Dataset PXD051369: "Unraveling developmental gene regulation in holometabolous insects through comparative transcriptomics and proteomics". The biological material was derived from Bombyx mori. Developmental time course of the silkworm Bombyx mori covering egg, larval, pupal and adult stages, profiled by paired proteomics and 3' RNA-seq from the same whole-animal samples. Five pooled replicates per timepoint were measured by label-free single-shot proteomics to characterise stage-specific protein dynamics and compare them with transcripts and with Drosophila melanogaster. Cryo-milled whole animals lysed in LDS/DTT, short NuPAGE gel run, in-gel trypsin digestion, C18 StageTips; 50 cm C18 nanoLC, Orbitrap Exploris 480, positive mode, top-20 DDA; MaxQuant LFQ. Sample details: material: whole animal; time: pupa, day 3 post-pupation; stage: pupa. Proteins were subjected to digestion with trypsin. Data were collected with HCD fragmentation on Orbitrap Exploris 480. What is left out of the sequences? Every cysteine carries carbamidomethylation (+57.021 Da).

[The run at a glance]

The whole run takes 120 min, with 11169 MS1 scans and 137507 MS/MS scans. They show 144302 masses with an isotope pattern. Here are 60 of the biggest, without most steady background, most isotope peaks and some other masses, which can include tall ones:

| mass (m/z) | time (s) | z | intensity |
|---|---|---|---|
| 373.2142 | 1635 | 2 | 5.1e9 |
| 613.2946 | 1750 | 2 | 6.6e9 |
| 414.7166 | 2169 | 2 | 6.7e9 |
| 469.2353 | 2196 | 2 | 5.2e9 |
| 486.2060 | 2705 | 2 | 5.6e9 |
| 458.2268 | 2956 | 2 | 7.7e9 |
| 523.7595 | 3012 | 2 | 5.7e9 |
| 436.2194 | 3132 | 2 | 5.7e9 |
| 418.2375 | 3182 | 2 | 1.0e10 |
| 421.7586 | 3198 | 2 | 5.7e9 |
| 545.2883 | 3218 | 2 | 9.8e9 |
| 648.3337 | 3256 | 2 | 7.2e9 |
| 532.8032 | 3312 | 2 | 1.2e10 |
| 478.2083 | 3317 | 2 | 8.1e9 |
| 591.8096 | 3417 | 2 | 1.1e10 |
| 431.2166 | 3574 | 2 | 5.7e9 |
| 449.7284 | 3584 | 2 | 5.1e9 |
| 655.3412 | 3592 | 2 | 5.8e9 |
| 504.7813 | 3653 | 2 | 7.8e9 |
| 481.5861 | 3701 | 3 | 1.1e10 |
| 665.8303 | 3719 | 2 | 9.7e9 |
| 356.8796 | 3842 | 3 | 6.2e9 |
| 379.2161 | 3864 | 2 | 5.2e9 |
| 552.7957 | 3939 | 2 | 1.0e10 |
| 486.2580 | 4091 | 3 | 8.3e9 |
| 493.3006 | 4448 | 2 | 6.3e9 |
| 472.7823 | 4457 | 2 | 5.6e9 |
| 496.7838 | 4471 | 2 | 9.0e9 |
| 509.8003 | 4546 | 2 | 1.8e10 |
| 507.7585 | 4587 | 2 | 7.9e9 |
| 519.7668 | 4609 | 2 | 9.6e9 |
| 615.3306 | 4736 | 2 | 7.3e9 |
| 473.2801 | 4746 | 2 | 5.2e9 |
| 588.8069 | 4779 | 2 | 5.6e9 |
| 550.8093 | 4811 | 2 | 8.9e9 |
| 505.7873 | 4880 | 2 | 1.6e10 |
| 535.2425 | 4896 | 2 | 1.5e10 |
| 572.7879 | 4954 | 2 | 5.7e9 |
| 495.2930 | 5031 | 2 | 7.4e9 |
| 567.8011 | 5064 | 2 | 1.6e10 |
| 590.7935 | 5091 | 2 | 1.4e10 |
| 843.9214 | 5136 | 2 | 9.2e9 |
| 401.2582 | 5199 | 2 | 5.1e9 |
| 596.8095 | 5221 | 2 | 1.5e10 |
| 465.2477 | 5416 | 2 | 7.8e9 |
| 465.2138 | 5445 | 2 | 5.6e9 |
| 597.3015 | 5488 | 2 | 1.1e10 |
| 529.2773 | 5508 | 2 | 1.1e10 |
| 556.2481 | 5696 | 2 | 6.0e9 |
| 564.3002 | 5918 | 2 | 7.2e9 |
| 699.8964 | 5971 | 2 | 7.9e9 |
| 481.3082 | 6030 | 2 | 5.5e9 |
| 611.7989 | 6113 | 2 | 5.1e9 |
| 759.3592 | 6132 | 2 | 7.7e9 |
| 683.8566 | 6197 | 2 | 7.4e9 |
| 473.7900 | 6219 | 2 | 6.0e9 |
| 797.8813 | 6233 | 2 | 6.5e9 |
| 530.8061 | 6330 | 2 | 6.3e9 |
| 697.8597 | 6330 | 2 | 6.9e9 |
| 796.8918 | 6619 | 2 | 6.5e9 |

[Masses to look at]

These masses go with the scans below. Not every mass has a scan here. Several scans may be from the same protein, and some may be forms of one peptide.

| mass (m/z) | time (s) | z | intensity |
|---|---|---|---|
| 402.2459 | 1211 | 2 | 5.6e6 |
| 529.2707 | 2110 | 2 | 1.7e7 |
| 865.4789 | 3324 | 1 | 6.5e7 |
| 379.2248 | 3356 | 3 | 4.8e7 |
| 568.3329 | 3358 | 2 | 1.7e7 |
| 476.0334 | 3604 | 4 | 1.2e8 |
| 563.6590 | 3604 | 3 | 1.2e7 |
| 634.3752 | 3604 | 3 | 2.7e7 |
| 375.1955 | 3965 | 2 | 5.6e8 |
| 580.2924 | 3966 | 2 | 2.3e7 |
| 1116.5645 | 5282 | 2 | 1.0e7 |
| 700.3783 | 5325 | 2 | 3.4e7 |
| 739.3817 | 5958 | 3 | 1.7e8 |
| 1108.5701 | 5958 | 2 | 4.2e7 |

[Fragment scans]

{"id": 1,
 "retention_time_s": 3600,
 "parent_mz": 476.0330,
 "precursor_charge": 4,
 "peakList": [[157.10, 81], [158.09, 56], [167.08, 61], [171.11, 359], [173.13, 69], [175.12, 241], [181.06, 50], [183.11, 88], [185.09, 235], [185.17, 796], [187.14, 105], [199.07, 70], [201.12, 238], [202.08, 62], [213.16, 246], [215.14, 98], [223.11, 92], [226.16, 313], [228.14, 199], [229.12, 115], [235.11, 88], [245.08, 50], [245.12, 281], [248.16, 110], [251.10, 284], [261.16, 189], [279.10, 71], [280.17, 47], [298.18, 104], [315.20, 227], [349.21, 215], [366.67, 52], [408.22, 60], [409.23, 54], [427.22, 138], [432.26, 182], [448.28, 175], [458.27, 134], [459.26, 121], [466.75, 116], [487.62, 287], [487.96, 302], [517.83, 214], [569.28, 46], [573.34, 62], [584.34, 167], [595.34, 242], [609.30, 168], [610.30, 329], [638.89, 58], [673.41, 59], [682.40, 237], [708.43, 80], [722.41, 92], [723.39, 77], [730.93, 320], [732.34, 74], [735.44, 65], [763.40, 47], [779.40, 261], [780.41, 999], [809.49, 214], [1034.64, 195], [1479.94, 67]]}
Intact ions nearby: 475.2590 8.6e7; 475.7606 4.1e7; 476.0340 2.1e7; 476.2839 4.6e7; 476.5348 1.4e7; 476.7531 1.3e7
Best match: LVLDPSLEPKPKPATPAK, probability 99%
Source protein: Enoyl reductase (ER) domain-containing protein (100101183, A0A8R2C9J6)
Annotation: a2 (185.17); y2-NH3 (201.12); b2 (213.16); y3-NH3 (298.18); y3 (315.20); int(PSLE) (427.22); y14+++ (487.62); y14+++ M+1 (487.96); y10++ (517.83); y11-H2O++ (573.34); y6 (584.34); b11++ (595.34); y12++ (638.89); y13-H2O++ (673.41); y13++ (682.40); y14-NH3++ (722.41); y14++ (730.93); y8 (809.49); y10 (1034.64)

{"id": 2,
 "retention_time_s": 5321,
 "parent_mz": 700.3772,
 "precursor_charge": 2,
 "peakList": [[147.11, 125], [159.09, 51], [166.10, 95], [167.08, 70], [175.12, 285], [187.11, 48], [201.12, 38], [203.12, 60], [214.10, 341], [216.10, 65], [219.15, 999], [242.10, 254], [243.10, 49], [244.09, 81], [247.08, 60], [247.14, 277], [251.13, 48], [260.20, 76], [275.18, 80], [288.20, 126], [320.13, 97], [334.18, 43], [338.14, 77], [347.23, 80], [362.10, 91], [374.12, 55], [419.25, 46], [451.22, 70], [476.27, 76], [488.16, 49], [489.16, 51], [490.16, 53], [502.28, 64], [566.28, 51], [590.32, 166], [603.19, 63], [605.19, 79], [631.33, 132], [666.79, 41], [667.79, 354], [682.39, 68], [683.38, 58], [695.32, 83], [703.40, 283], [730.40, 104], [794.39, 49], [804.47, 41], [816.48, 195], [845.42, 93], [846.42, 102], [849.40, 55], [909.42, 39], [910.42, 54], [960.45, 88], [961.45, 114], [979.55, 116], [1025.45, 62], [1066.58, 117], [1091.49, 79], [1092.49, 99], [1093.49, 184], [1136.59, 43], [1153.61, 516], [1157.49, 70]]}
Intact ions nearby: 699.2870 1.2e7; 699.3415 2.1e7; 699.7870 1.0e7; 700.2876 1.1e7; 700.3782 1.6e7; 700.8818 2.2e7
Best match: FVSSYILNESLK, probability 99%
Source protein: Prolyl endopeptidase (APH, A0A0X9PFK4)
Annotation: y1 (147.11); int(VS) (187.11); int(SL) (201.12); int(NE-CO) (216.10); a2 (219.15); int(NE) (244.09); b2 (247.14); y2 (260.20); int(SSY-H2O) (320.13); b3 (334.18); int(SSY) (338.14); y3 (347.23); int(SSYI) (451.22); y4 (476.27); y5 (590.32); y6 (703.40); y7 (816.48); y8 (979.55); y9 (1066.58); y10-NH3 (1136.59); y10 (1153.61)

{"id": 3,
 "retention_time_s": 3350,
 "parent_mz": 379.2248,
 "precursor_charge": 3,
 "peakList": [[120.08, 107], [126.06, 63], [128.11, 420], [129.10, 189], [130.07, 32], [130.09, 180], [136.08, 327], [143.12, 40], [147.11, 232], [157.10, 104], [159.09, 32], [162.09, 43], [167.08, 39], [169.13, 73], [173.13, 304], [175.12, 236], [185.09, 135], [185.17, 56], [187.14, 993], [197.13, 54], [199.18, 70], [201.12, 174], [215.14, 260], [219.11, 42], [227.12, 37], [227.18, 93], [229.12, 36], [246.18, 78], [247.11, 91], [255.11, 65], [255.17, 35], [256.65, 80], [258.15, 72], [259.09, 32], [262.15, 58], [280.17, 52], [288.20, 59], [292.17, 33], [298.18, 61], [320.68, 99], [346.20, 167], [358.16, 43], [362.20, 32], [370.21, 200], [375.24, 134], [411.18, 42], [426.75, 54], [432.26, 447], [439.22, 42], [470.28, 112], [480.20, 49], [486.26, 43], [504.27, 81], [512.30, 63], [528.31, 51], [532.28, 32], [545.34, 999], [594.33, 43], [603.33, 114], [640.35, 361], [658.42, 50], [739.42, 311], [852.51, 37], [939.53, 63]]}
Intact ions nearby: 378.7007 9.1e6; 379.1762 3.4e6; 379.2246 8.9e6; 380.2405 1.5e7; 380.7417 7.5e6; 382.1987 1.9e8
Best match: VPSIVGAHLSR, probability 99%
Source protein: Prolyl endopeptidase (APH, A0A0X9PFK4)
Annotation: a2 (169.13); y1 (175.12); b2 (197.13); y4++ (256.65); y2 (262.15); int(PSI-H2O) (280.17); y5++ (292.17); int(PSI) (298.18); y6++ (320.68); y10+++ (346.20); y7++ (370.21); y3 (375.24); y8++ (426.75); y9++ (470.28); y4 (512.30); y6 (640.35); y7 (739.42); y8 (852.51); y9 (939.53)

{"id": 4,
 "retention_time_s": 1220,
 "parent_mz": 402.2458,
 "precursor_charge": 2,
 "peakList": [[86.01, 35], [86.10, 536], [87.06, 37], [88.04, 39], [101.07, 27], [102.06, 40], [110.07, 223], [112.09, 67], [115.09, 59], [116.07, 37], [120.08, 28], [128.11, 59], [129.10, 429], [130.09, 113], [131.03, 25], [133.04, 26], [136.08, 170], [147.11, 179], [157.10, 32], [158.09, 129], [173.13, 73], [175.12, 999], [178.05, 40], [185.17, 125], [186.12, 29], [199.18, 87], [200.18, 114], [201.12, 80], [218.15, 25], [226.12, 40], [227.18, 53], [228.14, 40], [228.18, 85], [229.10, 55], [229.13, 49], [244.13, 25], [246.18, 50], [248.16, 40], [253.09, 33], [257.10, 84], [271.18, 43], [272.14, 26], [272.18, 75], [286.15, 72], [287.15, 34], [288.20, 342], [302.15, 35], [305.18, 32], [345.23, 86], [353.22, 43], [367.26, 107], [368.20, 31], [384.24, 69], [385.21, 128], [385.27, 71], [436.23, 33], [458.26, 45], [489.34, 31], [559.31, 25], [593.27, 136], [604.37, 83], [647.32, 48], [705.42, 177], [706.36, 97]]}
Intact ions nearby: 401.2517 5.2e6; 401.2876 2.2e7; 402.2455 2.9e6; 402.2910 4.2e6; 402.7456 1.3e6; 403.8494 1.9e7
Best match: unassigned

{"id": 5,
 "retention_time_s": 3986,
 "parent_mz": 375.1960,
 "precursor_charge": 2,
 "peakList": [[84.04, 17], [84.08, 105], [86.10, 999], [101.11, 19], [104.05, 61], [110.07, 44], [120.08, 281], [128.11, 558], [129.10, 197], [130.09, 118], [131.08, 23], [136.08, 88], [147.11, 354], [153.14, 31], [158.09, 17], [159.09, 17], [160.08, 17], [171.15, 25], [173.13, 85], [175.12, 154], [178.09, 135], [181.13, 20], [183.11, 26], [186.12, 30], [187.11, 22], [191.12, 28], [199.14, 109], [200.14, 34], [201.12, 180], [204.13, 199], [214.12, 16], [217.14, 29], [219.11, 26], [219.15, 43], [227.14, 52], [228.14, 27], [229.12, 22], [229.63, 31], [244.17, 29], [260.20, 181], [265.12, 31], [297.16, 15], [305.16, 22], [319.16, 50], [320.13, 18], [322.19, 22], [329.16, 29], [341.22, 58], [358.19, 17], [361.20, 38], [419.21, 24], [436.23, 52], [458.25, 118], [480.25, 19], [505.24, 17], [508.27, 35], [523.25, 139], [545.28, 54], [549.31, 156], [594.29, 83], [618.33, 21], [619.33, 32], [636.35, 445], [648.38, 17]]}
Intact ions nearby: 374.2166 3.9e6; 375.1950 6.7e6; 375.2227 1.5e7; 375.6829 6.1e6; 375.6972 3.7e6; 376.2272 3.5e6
Best match: no reliable match

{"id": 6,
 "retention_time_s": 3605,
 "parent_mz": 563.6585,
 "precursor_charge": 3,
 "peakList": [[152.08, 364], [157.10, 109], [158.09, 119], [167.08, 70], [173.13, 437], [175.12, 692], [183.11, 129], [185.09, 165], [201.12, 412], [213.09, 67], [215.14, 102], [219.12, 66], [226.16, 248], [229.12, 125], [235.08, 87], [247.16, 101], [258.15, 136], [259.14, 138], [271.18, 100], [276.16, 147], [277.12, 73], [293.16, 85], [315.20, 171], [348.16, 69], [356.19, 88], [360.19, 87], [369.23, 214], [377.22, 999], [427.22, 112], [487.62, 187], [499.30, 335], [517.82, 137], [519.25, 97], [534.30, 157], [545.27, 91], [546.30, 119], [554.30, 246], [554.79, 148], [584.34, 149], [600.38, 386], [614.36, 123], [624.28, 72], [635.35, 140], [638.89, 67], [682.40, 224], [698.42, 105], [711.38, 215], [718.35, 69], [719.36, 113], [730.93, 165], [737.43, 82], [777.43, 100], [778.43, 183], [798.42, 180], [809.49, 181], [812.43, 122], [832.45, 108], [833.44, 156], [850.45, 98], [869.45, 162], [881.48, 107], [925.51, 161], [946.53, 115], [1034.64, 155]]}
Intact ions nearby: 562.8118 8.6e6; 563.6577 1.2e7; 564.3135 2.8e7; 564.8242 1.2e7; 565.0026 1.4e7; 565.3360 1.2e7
Relative to scan 1, the neutral mass is about 212.15 Da lighter. The two peak together, so the shorter may have broken off the longer in the ion source. Recurring here: scan 1's y6, y8, y10, y10++, y12++, y13++, y14++ and y14+++.
Best match: LDPSLEPKPKPATPAK, probability 90%
Source protein: Enoyl reductase (ER) domain-containing protein (100101183, A0A8R2C9J6)
Annotation: a2 (201.12); b2 (229.12); y3 (315.20); y14+++ (487.62); y10++ (517.82); y6 (584.34); y12++ (638.89); y13++ (682.40); y14++ (730.93); y8 (809.49); y10 (1034.64)

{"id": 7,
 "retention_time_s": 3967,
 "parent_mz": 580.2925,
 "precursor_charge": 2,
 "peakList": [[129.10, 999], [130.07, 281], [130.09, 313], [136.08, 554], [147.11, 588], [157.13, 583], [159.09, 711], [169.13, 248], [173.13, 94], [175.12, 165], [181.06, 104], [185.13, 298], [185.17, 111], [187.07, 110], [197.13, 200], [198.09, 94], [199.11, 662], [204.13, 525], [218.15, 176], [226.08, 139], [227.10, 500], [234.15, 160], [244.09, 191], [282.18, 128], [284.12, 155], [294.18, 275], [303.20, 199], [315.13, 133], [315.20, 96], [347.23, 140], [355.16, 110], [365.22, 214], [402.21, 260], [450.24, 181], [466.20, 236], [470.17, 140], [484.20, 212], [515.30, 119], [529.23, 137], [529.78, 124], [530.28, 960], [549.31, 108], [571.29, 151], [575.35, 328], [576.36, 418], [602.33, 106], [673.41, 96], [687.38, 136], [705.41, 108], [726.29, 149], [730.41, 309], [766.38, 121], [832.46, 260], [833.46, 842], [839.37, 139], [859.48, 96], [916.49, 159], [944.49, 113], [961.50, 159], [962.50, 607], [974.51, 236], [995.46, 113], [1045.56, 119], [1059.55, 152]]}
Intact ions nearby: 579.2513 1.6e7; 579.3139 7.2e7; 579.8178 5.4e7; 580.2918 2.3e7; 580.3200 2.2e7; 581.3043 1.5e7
Best match: QDWGEQLVGK, probability 99%
Source protein: Prolyl endopeptidase (APH, A0A0X9PFK4)
Annotation: y1-H2O (129.10); y1-NH3 (130.09); y1 (147.11); immonium W (159.09); y2 (204.13); b2-H2O (226.08); b2 (244.09); y3 (303.20); int(GEQ) (315.13); y8-NH3++ (450.24); b4-NH3 (470.17); precursor-H2O++ (571.29); b6-H2O (726.29); y7 (730.41); b7-H2O (839.37); y8 (916.49); b9-H2O (995.46)

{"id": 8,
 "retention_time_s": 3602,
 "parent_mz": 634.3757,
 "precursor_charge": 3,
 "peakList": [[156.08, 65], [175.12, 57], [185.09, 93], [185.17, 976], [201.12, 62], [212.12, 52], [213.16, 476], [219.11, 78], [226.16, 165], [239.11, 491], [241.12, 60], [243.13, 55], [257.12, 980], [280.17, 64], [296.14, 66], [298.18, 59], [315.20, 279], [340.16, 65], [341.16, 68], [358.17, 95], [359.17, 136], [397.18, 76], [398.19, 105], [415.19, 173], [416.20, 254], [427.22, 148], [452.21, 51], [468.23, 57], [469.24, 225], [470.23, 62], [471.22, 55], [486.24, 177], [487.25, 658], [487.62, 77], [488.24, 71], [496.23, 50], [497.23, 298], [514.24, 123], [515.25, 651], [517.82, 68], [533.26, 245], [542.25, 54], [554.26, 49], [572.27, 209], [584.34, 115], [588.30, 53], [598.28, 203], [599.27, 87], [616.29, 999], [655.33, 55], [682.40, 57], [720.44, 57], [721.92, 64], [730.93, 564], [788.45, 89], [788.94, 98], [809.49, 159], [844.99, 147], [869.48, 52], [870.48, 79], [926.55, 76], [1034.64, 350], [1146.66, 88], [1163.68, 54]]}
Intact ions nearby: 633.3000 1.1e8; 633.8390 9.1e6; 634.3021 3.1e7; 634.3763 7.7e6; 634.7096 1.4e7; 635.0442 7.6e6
The same neutral mass as scan 1, in a different charge state and at about the same time. Recurring here: that scan's b2, y3, y6, y8, y10, y10++, y13++ and y14++.
Best match: LVLDPSLEPKPKPATPAK, probability 99%
Source protein: Enoyl reductase (ER) domain-containing protein (100101183, A0A8R2C9J6)
Annotation: a2 (185.17); y2-NH3 (201.12); b2 (213.16); y3-NH3 (298.18); y3 (315.20); int(PSLE) (427.22); y10++ (517.82); y6 (584.34); y13++ (682.40); y14-H2O++ (721.92); y14++ (730.93); y15++ (788.45); y15++ M+1 (788.94); y8 (809.49); y16++ (844.99); y10 (1034.64); y11-NH3 (1146.66); y11 (1163.68)

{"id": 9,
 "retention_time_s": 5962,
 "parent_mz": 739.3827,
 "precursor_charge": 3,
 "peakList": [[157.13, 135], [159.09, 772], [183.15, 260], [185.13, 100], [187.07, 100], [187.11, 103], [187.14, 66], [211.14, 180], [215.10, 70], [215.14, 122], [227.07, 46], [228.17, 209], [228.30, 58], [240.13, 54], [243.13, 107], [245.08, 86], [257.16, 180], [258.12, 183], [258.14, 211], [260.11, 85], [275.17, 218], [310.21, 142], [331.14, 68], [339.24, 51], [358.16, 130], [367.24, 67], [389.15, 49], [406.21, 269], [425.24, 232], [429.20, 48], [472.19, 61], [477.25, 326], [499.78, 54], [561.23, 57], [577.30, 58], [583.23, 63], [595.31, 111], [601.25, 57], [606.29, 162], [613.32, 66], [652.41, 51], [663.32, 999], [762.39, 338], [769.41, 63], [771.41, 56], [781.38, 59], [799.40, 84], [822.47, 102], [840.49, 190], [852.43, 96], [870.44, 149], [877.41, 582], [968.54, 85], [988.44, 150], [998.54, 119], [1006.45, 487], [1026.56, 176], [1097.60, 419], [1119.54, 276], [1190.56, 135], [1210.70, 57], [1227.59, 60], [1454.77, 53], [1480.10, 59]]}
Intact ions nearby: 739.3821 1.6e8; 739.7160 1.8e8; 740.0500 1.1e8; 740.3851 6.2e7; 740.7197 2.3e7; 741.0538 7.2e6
Best match: VKPIVDSTWALEDVGEAMQK, probability 99%
Source protein: Enoyl reductase (ER) domain-containing protein (100101183, A0A8R2C9J6)
Annotation: int(AL-CO) (157.13); immonium W (159.09); int(AL) (185.13); int(GE) (187.07); int(VD-CO) (187.11); b2-NH3 (211.14); int(VD) (215.10); int(LE-CO) (215.14); int(ED-H2O) (227.07); b2 (228.17); int(LE) (243.13); int(ED) (245.08); y2-H2O (257.16); y2-NH3 (258.14); int(MQ) (260.11); y2 (275.17); int(PIV) (310.21); int(AMQ) (331.14); int(KPI) (339.24); int(LED) (358.16); int(GEAM) (389.15); y3 (406.21); int(PIVD) (425.24); int(ALED) (429.20); y4 (477.25); y5 (606.29); int(PIVDST) (613.32); b6 (652.41); y6 (663.32); y7 (762.39); b8-H2O (822.47); b8 (840.49); b16++ (870.44); y8 (877.41); y9-H2O (988.44); y9 (1006.45); b9 (1026.56); b10 (1097.60); y10 (1119.54); y11 (1190.56); b11 (1210.70); b13 (1454.77)

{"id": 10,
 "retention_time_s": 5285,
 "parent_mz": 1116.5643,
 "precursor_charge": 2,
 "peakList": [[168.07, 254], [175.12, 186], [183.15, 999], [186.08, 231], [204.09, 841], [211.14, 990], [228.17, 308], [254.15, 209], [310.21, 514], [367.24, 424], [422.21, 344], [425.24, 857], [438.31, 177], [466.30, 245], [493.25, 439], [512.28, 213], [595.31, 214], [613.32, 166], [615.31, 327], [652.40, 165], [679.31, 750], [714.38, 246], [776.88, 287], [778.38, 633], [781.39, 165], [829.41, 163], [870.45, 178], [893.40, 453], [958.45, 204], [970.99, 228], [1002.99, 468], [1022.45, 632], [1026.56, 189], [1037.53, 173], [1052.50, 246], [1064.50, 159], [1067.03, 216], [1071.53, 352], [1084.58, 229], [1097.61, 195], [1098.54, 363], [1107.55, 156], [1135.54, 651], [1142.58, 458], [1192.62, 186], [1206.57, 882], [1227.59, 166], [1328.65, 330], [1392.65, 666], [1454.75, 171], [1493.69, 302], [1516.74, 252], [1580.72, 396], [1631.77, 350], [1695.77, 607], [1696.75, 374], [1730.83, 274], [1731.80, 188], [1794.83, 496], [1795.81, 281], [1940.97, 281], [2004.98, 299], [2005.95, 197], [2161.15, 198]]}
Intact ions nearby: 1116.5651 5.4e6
Relative to scan 9, this peptide measures about 15.99 Da heavier. The peaks in common include scan 9's b2, b6, b9, b10, b13 and b16++. Shifted by that mass: that scan's y3 to 422.21, y4 to 493.25, y6 to 679.31, y7 to 778.38, y8 to 893.40.
Best match: VKPIVDSTWALEDVGEAM(ox)QK, probability 99%
Source protein: Enoyl reductase (ER) domain-containing protein (100101183, A0A8R2C9J6)
Annotation: b2-NH3 (211.14); b2 (228.17); int(PIV) (310.21); y3 (422.21); int(PIVD) (425.24); b4 (438.31); y4 (493.25); int(PIVDS) (512.28); y6-CH4SO (615.31); b6 (652.40); y6 (679.31); y7-CH4SO (714.38); y7 (778.38); y8-CH4SO (829.41); b16++ (870.45); y8 (893.40); y9-CH4SO (958.45); y18-CH4SO++ (970.99); y18++ (1002.99); y9 (1022.45); b9 (1026.56); y19++ (1067.03); y10-CH4SO (1071.53); b10 (1097.61); y10 (1135.54); y11-CH4SO (1142.58); y11 (1206.57); y12-CH4SO (1328.65); y12 (1392.65); b13 (1454.75); y13 (1493.69); y14-CH4SO (1516.74); y14 (1580.72); y15 (1695.77); y16-CH4SO (1730.83); y16 (1794.83); y18-CH4SO (1940.97); y18 (2004.98)

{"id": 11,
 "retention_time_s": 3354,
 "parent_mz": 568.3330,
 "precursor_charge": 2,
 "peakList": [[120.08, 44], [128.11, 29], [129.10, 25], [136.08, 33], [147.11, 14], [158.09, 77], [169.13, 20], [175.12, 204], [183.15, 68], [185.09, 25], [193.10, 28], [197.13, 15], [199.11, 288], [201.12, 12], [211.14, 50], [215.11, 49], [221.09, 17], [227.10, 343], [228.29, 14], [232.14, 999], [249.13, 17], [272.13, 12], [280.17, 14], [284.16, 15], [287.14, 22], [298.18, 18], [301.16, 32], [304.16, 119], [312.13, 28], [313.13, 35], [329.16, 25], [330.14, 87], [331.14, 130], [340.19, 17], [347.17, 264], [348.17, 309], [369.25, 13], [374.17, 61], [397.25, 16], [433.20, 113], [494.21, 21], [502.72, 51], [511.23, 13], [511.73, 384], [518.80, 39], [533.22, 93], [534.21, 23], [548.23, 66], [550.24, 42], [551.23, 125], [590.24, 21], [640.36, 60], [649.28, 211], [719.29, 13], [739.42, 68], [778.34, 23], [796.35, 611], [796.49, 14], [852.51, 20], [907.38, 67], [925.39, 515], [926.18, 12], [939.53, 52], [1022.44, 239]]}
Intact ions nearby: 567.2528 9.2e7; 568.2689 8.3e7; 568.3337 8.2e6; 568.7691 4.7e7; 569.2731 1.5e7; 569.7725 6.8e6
The same neutral mass as scan 3, at another charge and at about the same time. The peaks in common include scan 3's b2, y1, y6, y7 and y8.
Best match: VPSIVGAHLSR, probability 90%
Source protein: Prolyl endopeptidase (APH, A0A0X9PFK4)
Annotation: y1-NH3 (158.09); a2 (169.13); y1 (175.12); b2 (197.13); b3 (284.16); a4 (369.25); b4 (397.25); y10++ (518.80); y6 (640.36); y7 (739.42); y8 (852.51)
Likely also present: IPEFTDEER, 2+, precursor 568.27. Ions: b2 (211.14); y2 (304.16); b3 (340.19); y3 (433.20); y4 (548.23); y5 (649.28); y6 (796.35); y7 (925.39); y8 (1022.44)

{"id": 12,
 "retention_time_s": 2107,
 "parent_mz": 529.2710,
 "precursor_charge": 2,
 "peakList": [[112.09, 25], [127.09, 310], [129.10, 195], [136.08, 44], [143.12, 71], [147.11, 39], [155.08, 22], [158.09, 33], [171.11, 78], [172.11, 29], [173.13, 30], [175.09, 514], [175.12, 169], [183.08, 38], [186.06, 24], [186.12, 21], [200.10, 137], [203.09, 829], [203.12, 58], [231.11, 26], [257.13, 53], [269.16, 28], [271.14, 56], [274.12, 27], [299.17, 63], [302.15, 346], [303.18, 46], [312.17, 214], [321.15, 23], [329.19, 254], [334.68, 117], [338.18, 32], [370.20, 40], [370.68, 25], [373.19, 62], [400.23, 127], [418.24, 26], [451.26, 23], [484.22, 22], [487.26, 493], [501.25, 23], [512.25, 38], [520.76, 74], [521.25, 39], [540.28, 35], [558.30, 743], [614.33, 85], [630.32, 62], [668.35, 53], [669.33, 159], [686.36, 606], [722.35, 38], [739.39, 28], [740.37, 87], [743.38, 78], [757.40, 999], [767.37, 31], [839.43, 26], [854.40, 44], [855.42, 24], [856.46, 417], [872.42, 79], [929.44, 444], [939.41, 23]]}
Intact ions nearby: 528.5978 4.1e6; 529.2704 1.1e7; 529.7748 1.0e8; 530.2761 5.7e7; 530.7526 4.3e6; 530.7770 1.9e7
Best match: KGEEYIYR, probability 90%
Source protein: Prolyl endopeptidase (APH, A0A0X9PFK4)
Annotation: immonium R-NH3 (112.09); immonium Y (136.08); y1-NH3 (158.09); y1 (175.12); b2 (186.12); y2-NH3 (321.15); y2 (338.18); y3 (451.26); precursor-NH3++ (520.76); y4 (614.33); y5 (743.38); y6-H2O (854.40); y6 (872.42); y7 (929.44)
Likely also present: AMVAQASAPGR, 2+, precursor 529.78. Ions: b2 (203.09); b3 (302.15); y3 (329.19); b4 (373.19); y4 (400.23); y5 (487.26); b5 (501.25); y6 (558.30); y7 (686.36); y8 (757.40); y9 (856.46)

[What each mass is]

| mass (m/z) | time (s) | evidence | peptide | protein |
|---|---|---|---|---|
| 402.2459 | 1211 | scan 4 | unlabelled | - |
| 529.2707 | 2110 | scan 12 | KGEEYIYR | APH |
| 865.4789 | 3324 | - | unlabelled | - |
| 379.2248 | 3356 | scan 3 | VPSIVGAHLSR | APH |
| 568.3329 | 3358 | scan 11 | VPSIVGAHLSR | APH |
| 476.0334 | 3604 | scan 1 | LVLDPSLEPKPKPATPAK | Enoyl reductase (ER) domain-containing protein (A0A8R2C9J6) |
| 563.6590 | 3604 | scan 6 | LDPSLEPKPKPATPAK | Enoyl reductase (ER) domain-containing protein (A0A8R2C9J6) |
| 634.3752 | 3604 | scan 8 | LVLDPSLEPKPKPATPAK | Enoyl reductase (ER) domain-containing protein (A0A8R2C9J6) |
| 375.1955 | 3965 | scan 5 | unlabelled | - |
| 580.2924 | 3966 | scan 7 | QDWGEQLVGK | APH |
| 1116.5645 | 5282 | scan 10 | VKPIVDSTWALEDVGEAM(ox)QK | Enoyl reductase (ER) domain-containing protein (A0A8R2C9J6) |
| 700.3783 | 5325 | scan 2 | FVSSYILNESLK | APH |
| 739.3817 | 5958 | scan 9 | VKPIVDSTWALEDVGEAMQK | Enoyl reductase (ER) domain-containing protein (A0A8R2C9J6) |
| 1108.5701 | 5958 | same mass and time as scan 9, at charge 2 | VKPIVDSTWALEDVGEAMQK | Enoyl reductase (ER) domain-containing protein (A0A8R2C9J6) |

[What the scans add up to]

- Scans 1, 6, 8, 9 and 10: 3 peptides of Enoyl reductase (ER) domain-containing protein (100101183, A0A8R2C9J6). These scans cover residues 356-375 and 385-402 of its 460 residues.
- Scans 2, 3, 7, 11 and 12: 4 peptides of Prolyl endopeptidase (APH, A0A0X9PFK4). These scans cover residues 18-28, 50-61 and 178-195 of its 710 residues.